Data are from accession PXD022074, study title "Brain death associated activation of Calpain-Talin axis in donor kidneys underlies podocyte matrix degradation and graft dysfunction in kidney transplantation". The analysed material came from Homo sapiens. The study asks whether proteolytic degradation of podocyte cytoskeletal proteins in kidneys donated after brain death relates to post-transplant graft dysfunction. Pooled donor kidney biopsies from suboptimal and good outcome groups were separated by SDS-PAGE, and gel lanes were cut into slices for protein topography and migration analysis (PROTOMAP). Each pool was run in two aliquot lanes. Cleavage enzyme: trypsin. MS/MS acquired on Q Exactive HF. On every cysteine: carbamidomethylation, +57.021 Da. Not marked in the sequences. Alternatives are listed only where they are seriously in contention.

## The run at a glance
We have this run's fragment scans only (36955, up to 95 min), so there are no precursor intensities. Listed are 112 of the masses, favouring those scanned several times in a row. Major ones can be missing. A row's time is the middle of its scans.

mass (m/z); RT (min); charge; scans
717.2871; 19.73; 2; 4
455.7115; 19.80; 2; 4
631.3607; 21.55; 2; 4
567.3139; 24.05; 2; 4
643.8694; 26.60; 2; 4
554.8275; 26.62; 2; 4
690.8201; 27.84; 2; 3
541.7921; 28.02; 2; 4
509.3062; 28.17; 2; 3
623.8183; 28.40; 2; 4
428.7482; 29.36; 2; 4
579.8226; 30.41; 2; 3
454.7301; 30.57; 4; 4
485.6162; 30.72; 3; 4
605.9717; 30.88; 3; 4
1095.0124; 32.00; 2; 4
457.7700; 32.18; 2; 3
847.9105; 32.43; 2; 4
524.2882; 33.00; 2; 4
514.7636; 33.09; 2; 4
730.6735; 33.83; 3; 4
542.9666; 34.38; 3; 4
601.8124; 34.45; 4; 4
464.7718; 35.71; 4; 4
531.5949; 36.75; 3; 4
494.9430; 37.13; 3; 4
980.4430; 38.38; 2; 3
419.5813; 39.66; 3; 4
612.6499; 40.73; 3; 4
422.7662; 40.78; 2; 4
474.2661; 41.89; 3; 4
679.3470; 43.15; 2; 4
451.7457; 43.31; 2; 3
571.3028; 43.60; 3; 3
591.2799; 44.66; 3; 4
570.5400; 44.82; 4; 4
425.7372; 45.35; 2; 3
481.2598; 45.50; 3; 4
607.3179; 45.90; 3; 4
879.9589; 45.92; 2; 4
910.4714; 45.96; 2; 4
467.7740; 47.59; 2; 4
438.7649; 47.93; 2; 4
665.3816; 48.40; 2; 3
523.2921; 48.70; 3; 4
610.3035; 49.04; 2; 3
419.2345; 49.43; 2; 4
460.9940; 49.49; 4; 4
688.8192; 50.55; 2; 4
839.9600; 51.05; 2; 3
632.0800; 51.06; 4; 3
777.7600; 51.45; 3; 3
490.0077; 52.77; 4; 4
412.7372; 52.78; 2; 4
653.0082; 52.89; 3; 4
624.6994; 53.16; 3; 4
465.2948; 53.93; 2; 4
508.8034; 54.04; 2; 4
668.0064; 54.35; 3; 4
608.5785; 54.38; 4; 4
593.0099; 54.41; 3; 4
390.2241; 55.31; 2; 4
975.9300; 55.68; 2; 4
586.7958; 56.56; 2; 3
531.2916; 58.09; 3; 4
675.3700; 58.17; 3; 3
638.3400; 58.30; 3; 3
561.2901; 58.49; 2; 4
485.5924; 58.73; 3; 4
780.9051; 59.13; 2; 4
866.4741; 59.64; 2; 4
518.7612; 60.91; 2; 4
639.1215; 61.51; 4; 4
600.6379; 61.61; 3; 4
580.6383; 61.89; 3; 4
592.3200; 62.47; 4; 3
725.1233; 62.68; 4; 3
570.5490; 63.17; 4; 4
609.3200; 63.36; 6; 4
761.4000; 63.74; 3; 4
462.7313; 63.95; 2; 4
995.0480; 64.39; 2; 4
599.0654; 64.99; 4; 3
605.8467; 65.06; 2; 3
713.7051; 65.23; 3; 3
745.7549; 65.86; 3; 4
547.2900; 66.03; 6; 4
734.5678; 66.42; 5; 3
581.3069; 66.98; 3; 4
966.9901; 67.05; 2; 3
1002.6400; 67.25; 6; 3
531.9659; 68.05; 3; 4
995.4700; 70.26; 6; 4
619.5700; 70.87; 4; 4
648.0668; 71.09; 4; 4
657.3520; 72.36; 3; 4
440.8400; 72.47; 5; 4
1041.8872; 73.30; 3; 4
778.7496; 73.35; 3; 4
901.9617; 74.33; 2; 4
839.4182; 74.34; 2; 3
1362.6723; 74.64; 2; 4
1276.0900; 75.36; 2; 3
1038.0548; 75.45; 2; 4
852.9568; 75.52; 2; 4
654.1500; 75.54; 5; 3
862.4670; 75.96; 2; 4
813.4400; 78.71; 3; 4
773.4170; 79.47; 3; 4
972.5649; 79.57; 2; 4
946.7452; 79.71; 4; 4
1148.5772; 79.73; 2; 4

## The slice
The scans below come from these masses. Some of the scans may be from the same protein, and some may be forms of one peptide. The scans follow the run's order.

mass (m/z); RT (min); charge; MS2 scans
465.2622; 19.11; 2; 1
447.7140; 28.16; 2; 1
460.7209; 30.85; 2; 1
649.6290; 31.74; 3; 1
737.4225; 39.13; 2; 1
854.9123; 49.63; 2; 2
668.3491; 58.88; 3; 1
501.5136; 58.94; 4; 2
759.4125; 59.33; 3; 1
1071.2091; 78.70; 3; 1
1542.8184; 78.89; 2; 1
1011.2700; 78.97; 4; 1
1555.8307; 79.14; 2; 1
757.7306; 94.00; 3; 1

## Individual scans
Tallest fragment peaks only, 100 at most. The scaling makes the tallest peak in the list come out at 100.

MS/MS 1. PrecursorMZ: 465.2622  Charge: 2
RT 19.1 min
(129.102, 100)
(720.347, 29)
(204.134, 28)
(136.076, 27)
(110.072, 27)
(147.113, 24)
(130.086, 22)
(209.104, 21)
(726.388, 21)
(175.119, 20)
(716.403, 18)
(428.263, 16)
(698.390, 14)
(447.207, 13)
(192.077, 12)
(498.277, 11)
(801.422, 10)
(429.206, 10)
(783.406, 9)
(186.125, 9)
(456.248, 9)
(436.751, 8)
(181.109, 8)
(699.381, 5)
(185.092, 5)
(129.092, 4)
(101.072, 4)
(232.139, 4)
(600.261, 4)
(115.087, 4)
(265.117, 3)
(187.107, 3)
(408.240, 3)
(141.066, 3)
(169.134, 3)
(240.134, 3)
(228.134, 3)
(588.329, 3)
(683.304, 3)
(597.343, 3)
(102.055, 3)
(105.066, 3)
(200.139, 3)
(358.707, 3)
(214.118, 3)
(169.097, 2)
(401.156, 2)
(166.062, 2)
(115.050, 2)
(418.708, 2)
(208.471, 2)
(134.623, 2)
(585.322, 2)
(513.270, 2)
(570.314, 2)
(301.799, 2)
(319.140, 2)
Likeliest peptide: GGVQRVEGK
Match probability: 99%
From: Golgi to ER traffic protein 4 homolog (GET4, Q7L5D6)
Ion assignments:
101.072	imm. Q
102.055	imm. E
115.050	b2
129.102	y1-18
130.086	y1-17
147.113	y1
186.125	a3
187.107	y2-17
204.134	y2
214.118	b3
358.707	y6^2
408.240	y7^2
436.751	y8^2
498.277	b5
597.343	b6
698.390	y6-18
699.381	y6-17
716.403	y6
726.388	b7
783.406	b8

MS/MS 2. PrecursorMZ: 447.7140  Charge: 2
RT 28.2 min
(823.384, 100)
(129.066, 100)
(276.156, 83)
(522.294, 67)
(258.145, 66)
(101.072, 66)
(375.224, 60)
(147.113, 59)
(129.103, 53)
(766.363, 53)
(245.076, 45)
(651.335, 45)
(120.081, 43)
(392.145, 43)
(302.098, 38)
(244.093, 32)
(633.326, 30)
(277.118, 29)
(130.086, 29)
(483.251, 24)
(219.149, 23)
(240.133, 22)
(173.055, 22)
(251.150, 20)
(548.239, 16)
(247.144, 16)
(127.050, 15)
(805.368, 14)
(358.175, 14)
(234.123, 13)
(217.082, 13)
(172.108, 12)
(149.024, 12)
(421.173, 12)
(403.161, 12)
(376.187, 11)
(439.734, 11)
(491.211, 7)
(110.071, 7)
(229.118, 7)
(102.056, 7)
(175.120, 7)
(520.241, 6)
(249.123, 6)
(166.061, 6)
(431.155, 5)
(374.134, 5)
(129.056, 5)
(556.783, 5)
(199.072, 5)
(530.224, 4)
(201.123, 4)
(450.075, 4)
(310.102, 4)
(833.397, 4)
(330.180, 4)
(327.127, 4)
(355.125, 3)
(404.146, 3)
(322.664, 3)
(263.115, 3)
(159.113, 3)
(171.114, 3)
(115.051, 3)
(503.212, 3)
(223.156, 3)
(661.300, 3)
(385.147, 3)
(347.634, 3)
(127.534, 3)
Likeliest peptide: AGDEFVEK
Match probability: 99%
From: Hydroxyacyl-coenzyme A dehydrogenase, mitochondrial (HADH, Q16836)
Ion assignments:
101.072	a2
102.056	imm. E
120.081	imm. F
129.066	b2
129.103	y1-18
130.086	y1-17
147.113	y1
173.055	internal GD
201.123	internal VE-28
217.082	internal DE-28
219.149	internal FV-28
229.118	internal VE
244.093	b3
245.076	internal DE
247.144	internal FV
249.123	internal EF-28
258.145	y2-18
276.156	y2
277.118	internal EF
302.098	internal GDE
355.125	b4-18
358.175	internal EFV-18
374.134	internal DEF-18
375.224	y3
376.187	internal EFV
392.145	internal DEF
491.211	internal DEFV
522.294	y4
633.326	y5-18
651.335	y5
766.363	y6
805.368	y7-18
823.384	y7

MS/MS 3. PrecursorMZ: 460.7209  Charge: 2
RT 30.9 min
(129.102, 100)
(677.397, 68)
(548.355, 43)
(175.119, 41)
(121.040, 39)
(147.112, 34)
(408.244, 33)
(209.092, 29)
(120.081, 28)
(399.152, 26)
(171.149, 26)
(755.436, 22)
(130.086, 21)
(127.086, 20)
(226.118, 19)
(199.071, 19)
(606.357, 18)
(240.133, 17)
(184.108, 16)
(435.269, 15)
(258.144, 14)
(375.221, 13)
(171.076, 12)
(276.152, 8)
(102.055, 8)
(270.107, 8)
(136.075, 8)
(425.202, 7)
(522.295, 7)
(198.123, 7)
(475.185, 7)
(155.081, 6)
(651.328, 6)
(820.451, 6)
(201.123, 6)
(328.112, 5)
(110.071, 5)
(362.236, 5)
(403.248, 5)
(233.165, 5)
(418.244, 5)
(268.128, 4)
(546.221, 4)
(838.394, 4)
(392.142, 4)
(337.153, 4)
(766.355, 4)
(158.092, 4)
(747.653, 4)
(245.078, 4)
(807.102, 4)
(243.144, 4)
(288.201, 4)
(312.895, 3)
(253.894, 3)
Against scan 2, this peptide measures about 26.01 Da heavier. Shared peaks include scan 2's y1, y2, y3, y4, y5 and y6. Moved by the same mass: scan 2's b2 to 155.081, b3 to 270.107.
Likeliest peptide: (+26.02)-AGDEFVEK
Match probability: 85%
Next best: something unlisted - 15%
From: Hydroxyacyl-coenzyme A dehydrogenase, mitochondrial (HADH, Q16836)
Ion assignments:
102.055	imm. E
120.081	imm. F
127.086	a2
129.102	y1-18
130.086	y1-17
147.112	y1
155.081	b2
258.144	y2-18
270.107	b3
276.152	y2
375.221	y3
392.142	internal DEF
399.152	b4
522.295	y4
546.221	b5
651.328	y5
766.355	y6

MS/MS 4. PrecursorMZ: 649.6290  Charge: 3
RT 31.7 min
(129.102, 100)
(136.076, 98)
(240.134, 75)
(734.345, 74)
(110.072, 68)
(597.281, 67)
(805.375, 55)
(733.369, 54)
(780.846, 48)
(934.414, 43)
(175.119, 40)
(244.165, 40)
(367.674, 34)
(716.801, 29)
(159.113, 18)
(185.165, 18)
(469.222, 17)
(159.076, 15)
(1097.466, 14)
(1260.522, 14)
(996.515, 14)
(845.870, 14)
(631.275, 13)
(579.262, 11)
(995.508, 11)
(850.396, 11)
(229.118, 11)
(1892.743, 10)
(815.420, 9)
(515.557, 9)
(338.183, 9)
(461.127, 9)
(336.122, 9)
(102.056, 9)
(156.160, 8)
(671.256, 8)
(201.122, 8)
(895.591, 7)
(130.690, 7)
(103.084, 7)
Likeliest peptide: ASVEKGDYYEAHQMYR
Match probability: 99%
From: Golgi to ER traffic protein 4 homolog (GET4, Q7L5D6)
Ion assignments:
102.056	imm. E
110.072	imm. H
136.076	imm. Y
159.076	b2
175.119	y1
201.122	internal VE-28
229.118	internal VE
240.134	b3-18
338.183	y2
367.674	y5^2
469.222	y3
597.281	y4
716.801	y11^2
734.345	y5
780.846	y12^2
805.375	y6
850.396	b8
934.414	y7
1097.466	y8

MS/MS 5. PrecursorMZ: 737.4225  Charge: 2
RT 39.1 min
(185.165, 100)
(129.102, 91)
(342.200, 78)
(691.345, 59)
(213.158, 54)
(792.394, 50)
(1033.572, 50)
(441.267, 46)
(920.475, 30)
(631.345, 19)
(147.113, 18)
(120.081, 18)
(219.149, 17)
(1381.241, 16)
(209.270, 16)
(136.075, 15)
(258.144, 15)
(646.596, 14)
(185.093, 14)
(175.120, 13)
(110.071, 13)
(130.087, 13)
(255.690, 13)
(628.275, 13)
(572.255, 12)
Likeliest peptide: LVEVIKTPMTSQK
Match probability: 99%
From: Hydroxyacyl-coenzyme A dehydrogenase, mitochondrial (HADH, Q16836)
Ion assignments:
129.102	y1-18
130.087	y1-17
147.113	y1
185.165	a2
213.158	b2
258.144	y2-17
342.200	b3
441.267	b4
631.345	y11^2
691.345	y6
792.394	y7
920.475	y8
1033.572	y9

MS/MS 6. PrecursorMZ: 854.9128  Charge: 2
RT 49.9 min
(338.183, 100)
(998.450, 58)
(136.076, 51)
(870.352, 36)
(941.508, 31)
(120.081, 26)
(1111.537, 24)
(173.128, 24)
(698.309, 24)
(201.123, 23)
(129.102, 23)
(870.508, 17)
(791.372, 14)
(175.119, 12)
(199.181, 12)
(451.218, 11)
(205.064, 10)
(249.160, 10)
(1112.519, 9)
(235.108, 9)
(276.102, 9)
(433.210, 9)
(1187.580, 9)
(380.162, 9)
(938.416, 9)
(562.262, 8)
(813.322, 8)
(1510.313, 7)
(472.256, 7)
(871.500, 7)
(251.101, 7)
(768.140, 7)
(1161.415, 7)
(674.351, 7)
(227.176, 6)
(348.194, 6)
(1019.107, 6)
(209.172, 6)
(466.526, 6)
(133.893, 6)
Likeliest peptide: SLYSFIKGDTSGDYR
Match probability: 99%
From: Annexin A4 (ANXA4, P09525)
Ion assignments:
120.081	imm. F
136.076	imm. Y
173.128	a2
175.119	y1
201.123	b2
235.108	internal SF
251.101	internal YS
338.183	y2
348.194	internal SFI
433.210	b4-18
451.218	b4
698.309	y6
870.352	y8
998.450	y9
1111.537	y10

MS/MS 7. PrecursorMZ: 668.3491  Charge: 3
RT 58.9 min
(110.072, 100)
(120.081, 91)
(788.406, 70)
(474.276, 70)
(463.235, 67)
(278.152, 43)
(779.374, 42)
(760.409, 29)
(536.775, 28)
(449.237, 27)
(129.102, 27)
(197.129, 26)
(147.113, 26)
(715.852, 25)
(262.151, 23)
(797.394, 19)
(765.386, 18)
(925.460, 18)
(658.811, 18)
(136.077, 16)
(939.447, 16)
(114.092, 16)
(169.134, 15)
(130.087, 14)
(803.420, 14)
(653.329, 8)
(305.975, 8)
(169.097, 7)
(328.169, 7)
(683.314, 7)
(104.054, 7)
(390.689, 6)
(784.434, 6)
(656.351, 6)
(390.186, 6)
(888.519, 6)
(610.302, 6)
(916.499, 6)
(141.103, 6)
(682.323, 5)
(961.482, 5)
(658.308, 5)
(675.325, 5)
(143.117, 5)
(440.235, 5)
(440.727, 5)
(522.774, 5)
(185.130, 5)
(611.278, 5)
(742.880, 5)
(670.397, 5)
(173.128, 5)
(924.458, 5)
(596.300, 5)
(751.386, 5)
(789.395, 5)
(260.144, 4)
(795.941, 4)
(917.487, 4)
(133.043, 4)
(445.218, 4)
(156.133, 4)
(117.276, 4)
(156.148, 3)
Likeliest peptide: QDRFAGLHFFNPVPVMK
Match probability: 99%
From: Hydroxyacyl-coenzyme A dehydrogenase, mitochondrial (HADH, Q16836)
Ion assignments:
104.054	imm. M
110.072	imm. H
120.081	imm. F
129.102	y1-18
130.087	y1-17
147.113	y1
169.134	internal PV-28
197.129	internal PV
260.144	y2-18
278.152	y2
328.169	internal PVM
463.235	b8^2
474.276	y4
536.775	b9^2
610.302	b10^2
656.351	y11-17^2
658.308	b11-18^2
658.811	b11-17^2
670.397	y6
675.325	b6
715.852	b12^2
760.409	a7
765.386	b13^2
784.434	y7
788.406	b7
925.460	b8

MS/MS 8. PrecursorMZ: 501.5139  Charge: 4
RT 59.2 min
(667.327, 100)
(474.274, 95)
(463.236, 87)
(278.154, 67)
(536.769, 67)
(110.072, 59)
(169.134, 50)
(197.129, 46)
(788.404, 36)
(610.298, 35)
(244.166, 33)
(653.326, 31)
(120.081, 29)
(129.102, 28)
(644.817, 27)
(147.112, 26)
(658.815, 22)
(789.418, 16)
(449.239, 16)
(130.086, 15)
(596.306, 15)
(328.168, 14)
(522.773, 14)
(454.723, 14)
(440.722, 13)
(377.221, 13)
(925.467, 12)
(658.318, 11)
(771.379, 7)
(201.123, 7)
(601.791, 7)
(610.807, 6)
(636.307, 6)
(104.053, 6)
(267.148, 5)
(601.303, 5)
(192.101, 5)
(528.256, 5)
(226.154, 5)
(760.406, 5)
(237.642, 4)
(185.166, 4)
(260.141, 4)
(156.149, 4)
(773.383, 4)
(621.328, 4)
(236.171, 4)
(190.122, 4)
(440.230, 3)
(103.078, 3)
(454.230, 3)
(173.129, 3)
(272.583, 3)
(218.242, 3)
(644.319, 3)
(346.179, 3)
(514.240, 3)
Same neutral mass as scan 7, at another charge and at about the same time. The peaks in common include that scan's b7, b8, b8^2, b9^2, b10^2, y1, y2 and y4.
Likeliest peptide: QDRFAGLHFFNPVPVMK
Match probability: 99%
From: Hydroxyacyl-coenzyme A dehydrogenase, mitochondrial (HADH, Q16836)
Ion assignments:
104.053	imm. M
110.072	imm. H
120.081	imm. F
129.102	y1-18
130.086	y1-17
147.112	y1
169.134	internal PV-28
197.129	internal PV
237.642	y4^2
260.141	y2-18
278.154	y2
328.168	internal PVM
377.221	y3
454.230	b8-18^2
454.723	b8-17^2
463.236	b8^2
474.274	y4
528.256	b9-17^2
536.769	b9^2
601.303	b10-18^2
601.791	b10-17^2
610.298	b10^2
658.318	b11-18^2
658.815	b11-17^2
667.327	b11^2
760.406	a7
771.379	b7-17
788.404	b7
925.467	b8

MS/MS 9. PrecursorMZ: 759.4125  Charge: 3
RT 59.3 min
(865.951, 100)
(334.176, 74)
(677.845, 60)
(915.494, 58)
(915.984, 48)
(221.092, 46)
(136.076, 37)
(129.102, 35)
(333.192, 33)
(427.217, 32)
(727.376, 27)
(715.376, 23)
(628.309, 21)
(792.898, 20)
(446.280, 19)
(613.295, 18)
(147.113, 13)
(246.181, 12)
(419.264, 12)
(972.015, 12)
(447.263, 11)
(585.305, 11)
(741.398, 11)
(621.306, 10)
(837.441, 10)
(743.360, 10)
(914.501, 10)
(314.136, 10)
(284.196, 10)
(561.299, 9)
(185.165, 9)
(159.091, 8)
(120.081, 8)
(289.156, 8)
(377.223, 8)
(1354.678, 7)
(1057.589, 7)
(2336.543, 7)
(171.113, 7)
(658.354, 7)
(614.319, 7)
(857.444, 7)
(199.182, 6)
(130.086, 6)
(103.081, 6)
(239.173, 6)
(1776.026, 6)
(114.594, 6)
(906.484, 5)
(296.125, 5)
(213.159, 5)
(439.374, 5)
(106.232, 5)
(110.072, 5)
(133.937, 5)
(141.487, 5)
Likeliest peptide: YGLLVGGAASHRYDLGGLVMVK
Match probability: 90%
From: Nicotinate-nucleotide pyrophosphorylase [carboxylating] (QPRT, Q15274)
Ion assignments:
110.072	imm. H
129.102	y1-18
130.086	y1-17
136.076	imm. Y
147.113	y1
171.113	internal GL
185.165	internal LV-28
213.159	internal LV
221.092	b2
246.181	y2
284.196	internal GLL
334.176	b3
377.223	y3
419.264	a4
447.263	b4
837.441	y16^2
857.444	y17-17^2
865.951	y17^2
906.484	y18-18^2
914.501	y9-17
915.494	y18^2

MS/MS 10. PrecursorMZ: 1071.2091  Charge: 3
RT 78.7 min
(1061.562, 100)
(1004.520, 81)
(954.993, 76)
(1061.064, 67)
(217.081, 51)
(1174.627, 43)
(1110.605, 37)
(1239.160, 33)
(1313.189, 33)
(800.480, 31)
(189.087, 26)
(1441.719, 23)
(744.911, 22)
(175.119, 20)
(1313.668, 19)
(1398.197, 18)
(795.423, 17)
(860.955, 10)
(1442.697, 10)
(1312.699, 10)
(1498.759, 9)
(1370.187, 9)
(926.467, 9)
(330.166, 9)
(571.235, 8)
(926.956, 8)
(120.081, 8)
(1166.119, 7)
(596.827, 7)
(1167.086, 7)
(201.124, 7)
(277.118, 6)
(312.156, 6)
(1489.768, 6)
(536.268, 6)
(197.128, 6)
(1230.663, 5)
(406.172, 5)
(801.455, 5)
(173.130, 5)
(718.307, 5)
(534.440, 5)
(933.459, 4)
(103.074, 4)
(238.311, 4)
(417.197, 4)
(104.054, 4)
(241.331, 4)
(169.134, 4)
Likeliest peptide: SELSGNFEQVIVGMMTPTVLYDVQELRR
Match probability: 99%
From: Annexin A4 (ANXA4, P09525)
Ion assignments:
104.054	imm. M
120.081	imm. F
173.130	internal LS-28
175.119	y1
189.087	a2
201.124	internal LS
217.081	b2
277.118	internal FE
312.156	b3-18
330.166	b3
406.172	internal SGNF
417.197	b4
571.235	b6-17
718.307	b7-17
744.911	y12^2
795.423	y13^2
800.480	y6
860.955	y14^2
926.467	y15^2
954.993	y16^2
1004.520	y17^2
1061.064	y18^2
1061.562	y18^2+i
1110.605	y19^2
1166.119	y20-17^2
1174.627	y20^2
1239.160	y21^2
1312.699	y22^2
1398.197	y24^2
1441.719	y25^2
1489.768	y26-17^2

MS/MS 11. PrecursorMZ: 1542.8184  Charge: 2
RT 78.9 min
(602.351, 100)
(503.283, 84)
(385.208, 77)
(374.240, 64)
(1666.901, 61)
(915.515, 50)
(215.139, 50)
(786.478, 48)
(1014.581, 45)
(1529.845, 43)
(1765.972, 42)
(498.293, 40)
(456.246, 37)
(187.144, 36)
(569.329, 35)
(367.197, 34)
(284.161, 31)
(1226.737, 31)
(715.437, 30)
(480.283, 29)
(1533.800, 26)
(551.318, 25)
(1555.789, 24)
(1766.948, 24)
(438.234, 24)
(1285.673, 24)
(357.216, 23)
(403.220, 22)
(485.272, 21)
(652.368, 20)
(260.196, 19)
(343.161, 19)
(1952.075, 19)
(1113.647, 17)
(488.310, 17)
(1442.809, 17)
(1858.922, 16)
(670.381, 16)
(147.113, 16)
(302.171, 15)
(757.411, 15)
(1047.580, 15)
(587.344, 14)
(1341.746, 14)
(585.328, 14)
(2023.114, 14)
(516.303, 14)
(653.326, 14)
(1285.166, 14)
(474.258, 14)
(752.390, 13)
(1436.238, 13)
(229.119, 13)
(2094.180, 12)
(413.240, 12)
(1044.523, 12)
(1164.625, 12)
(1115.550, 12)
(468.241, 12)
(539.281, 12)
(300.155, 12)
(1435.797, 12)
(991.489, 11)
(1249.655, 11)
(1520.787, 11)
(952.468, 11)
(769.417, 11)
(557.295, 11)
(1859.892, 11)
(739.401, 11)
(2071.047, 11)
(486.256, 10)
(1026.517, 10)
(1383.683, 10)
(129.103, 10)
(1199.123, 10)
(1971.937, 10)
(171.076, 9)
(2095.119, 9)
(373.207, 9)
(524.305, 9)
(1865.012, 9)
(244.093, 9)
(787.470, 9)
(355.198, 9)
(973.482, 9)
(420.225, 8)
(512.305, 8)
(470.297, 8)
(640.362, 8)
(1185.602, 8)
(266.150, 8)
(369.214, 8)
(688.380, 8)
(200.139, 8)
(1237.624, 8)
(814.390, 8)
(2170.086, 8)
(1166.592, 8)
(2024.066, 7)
Likeliest peptide: TLSTIATSTDAASVVHSTDLVVEAIVENLK
Match probability: 99%
From: Hydroxyacyl-coenzyme A dehydrogenase, mitochondrial (HADH, Q16836)
Ion assignments:
129.103	y1-18
147.113	y1
187.144	a2
215.139	b2
229.119	internal DL
244.093	internal EN
260.196	y2
284.161	b3-18
300.155	internal VEA
302.171	b3
343.161	internal VEN
357.216	y3-17
373.207	internal STIA
374.240	y3
385.208	b4-18
403.220	b4
413.240	internal VEAI
456.246	internal IVEN
485.272	y4-18
486.256	y4-17
488.310	a5
498.293	b5-18
503.283	y4
516.303	b5
569.329	b6-18
585.328	y5-17
587.344	b6
602.351	y5
670.381	b7-18
688.380	b7
715.437	y6
757.411	b8-18
786.478	y7
915.515	y8
973.482	b10-18
991.489	b10
1014.581	y9
1044.523	b11-18
1047.580	y20^2
1113.647	y10
1115.550	b12-18
1185.602	b24^2
1199.123	y23^2
1226.737	y11
1249.655	y24^2
1285.166	y25^2
1285.673	y25^2+i
1341.746	y12
1442.809	y13
1529.845	y14
1533.800	parent-18^2
1555.789	b16
1666.901	y15
1765.972	y16
1858.922	b19
1865.012	y17
1952.075	y18
2023.114	y19
2071.047	b21
2094.180	y20
2170.086	b22

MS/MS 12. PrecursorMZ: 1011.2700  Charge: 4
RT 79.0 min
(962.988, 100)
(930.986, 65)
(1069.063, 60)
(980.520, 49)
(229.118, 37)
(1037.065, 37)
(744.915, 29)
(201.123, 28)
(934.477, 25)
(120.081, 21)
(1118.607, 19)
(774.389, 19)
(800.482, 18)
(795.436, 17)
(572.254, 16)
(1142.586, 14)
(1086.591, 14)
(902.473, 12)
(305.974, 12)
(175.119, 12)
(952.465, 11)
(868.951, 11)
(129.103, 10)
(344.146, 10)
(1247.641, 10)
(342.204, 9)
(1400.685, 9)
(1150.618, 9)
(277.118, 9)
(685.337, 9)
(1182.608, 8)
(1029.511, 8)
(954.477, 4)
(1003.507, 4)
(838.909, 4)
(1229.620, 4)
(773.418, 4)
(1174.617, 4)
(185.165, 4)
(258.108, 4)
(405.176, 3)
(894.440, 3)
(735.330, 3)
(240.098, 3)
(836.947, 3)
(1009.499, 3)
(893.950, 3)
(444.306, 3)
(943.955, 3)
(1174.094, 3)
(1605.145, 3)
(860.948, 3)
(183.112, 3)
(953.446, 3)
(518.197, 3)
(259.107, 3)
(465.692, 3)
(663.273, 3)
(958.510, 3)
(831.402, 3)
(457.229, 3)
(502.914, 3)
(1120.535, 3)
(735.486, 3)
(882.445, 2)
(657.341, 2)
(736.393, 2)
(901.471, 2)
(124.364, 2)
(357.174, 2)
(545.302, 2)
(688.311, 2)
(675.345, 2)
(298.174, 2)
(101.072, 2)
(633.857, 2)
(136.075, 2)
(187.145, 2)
Likeliest peptide: DLIDDLKSELSGNFEQVIVGMM(+15.99)TPTVLYDVQELRR via the M+2 peak
Match probability: 80%
Next best: DLIDDLKSELSGNFEQVIVGM(+15.99)MTPTVLYDVQELRR via the M+2 peak - 15%
The site of the modification is ambiguous.
From: Annexin A4 (ANXA4, P09525)
Ion assignments (best match):
101.072	imm. Q
120.081	imm. F
136.075	imm. Y
175.119	y1
201.123	a2
229.118	b2
240.098	internal EQ-18
258.108	internal EQ
259.107	internal FE-18
277.118	internal FE
298.174	internal PTV
342.204	b3
344.146	internal IDD
405.176	internal FEQ
444.306	y3
457.229	b4
572.254	b5
657.341	a6
675.345	y17^3
685.337	b6
736.393	y12-17^2
744.915	y12^2
774.389	b14^2
795.436	y13^2
800.482	y6
838.909	b15^2
868.951	y14^2
882.445	b8-18
902.473	y15-64^2
930.986	y16-64^2
934.477	y15^2
943.955	b17-17^2
952.465	b17^2
954.477	y16-17^2
962.988	y16^2
1003.507	y17-18^2
1029.511	b9
1037.065	y18-64^2
1069.063	y18^2
1086.591	y19-64^2
1118.607	y19^2
1142.586	b10
1174.094	y20-17^2
1174.617	y9-17
1182.608	y20^2
1229.620	b11
1400.685	b13

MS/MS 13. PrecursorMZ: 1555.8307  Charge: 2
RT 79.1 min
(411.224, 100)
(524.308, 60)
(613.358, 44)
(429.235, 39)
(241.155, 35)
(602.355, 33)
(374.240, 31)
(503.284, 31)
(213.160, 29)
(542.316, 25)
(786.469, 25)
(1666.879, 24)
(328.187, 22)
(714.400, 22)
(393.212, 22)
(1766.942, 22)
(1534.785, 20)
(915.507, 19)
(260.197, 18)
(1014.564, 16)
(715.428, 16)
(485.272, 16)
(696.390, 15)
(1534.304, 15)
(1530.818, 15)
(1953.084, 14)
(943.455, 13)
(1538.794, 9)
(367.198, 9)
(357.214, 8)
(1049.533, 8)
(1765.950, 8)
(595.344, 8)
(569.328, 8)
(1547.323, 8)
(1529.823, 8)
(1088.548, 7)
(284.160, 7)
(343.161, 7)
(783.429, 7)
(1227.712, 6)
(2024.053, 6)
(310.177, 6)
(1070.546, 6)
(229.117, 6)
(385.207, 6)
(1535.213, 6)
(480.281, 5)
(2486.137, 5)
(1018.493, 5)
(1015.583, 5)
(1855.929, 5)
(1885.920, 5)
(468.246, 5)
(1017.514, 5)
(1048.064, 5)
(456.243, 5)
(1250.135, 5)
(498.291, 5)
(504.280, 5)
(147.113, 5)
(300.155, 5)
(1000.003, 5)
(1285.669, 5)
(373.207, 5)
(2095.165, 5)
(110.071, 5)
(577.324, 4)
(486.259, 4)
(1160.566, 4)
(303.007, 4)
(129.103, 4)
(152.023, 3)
Against scan 11, the neutral mass is about 26.02 Da heavier. Recurring here: that scan's y5, y6, y7, y8, y9, y14, y15 and y16. Shifted by that mass: that scan's b3 to 328.187, b4 to 429.235, b5 to 542.316, b6 to 613.358, b7 to 714.400.
Likeliest peptide: (+26.02)-TLSTIATSTDAASVVHSTDLVVEAIVENLK
Match probability: 90%
From: Hydroxyacyl-coenzyme A dehydrogenase, mitochondrial (HADH, Q16836)
Ion assignments:
110.071	imm. H
129.103	y1-18
147.113	y1
213.160	a2
229.117	internal DL
241.155	b2
260.197	y2
300.155	internal VEA
310.177	b3-18
328.187	b3
343.161	internal VEN
357.214	y3-17
373.207	internal STIA
374.240	y3
411.224	b4-18
429.235	b4
456.243	internal IVEN
485.272	y4-18
486.259	y4-17
503.284	y4
524.308	b5-18
542.316	b5
595.344	b6-18
602.355	y5
613.358	b6
696.390	b7-18
714.400	b7
715.428	y6
783.429	b8-18
786.469	y7
915.507	y8
1014.564	y9
1017.514	b10
1070.546	b11-18
1088.548	b11
1529.823	y14
1547.323	parent-17^2
1666.879	y15
1765.950	y16

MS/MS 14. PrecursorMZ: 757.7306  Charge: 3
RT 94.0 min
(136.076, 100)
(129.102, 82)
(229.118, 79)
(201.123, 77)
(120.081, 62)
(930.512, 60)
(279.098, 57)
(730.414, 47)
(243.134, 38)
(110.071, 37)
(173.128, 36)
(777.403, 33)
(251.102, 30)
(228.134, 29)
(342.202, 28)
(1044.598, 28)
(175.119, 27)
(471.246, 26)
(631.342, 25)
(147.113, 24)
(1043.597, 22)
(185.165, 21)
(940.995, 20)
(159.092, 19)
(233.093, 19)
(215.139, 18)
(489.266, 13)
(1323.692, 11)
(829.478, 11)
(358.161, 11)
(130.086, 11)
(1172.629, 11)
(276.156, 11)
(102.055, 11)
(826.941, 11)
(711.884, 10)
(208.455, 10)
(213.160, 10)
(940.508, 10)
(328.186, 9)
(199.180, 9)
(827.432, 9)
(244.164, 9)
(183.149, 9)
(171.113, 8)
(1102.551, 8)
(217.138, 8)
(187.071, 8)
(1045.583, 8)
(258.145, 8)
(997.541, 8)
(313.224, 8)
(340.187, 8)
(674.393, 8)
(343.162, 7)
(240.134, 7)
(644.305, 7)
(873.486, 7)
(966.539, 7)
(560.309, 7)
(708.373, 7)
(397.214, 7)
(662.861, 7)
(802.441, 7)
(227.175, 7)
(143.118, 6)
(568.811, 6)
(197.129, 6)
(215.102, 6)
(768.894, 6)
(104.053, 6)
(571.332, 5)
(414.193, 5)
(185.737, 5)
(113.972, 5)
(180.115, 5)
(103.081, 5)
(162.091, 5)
Likeliest peptide: YDLGGLVMVKDNHVVAAGGVEK
Match probability: 99%
From: Nicotinate-nucleotide pyrophosphorylase [carboxylating] (QPRT, Q15274)
Ion assignments:
102.055	imm. E
104.053	imm. M
110.071	imm. H
129.102	y1-18
130.086	y1-17
136.076	imm. Y
147.113	y1
228.134	internal LGG
251.102	a2
258.145	y2-18
276.156	y2
279.098	b2
343.162	internal DLGG
489.266	y5
560.309	y6
631.342	y7
711.884	y14^2
730.414	y8
768.894	y15-17^2
777.403	y15^2
826.941	y16^2
829.478	y9
940.508	y19^2
966.539	y10
1323.692	y13

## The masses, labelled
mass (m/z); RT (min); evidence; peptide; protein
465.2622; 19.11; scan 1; GGVQRVEGK; GET4
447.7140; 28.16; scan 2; AGDEFVEK; HADH
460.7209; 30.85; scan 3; (+26.02)-AGDEFVEK; HADH
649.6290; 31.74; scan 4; ASVEKGDYYEAHQMYR; GET4
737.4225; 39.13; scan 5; LVEVIKTPMTSQK; HADH
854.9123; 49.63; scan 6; SLYSFIKGDTSGDYR; ANXA4
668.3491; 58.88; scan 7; QDRFAGLHFFNPVPVMK; HADH
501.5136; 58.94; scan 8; QDRFAGLHFFNPVPVMK; HADH
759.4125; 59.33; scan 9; YGLLVGGAASHRYDLGGLVMVK; QPRT
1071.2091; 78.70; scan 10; SELSGNFEQVIVGMMTPTVLYDVQELRR; ANXA4
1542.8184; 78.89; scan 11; TLSTIATSTDAASVVHSTDLVVEAIVENLK; HADH
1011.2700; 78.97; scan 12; DLIDDLKSELSGNFEQVIVGMM(+15.99)TPTVLYDVQELRR via the M+2 peak (site uncertain); ANXA4
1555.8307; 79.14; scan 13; (+26.02)-TLSTIATSTDAASVVHSTDLVVEAIVENLK; HADH
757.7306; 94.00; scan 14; YDLGGLVMVKDNHVVAAGGVEK; QPRT

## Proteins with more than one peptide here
- Scans 1 and 4: 2 peptides of Golgi to ER traffic protein 4 homolog (GET4, Q7L5D6). These scans cover residues 21-29 and 32-47 of its 327 residues.
- Scans 2, 3, 5, 7, 8, 11 and 13: 4 peptides of Hydroxyacyl-coenzyme A dehydrogenase, mitochondrial (HADH, Q16836). These scans cover residues 88-125 and 163-192 of its 314 residues.
- Scans 6, 10 and 12: 3 peptides of Annexin A4 (ANXA4, P09525). These scans cover residues 63-97 and 294-308 of its 319 residues.
- Scans 9 and 14: 2 peptides of Nicotinate-nucleotide pyrophosphorylase [carboxylating] (QPRT, Q15274). These scans cover residues 150-183 of its 297 residues.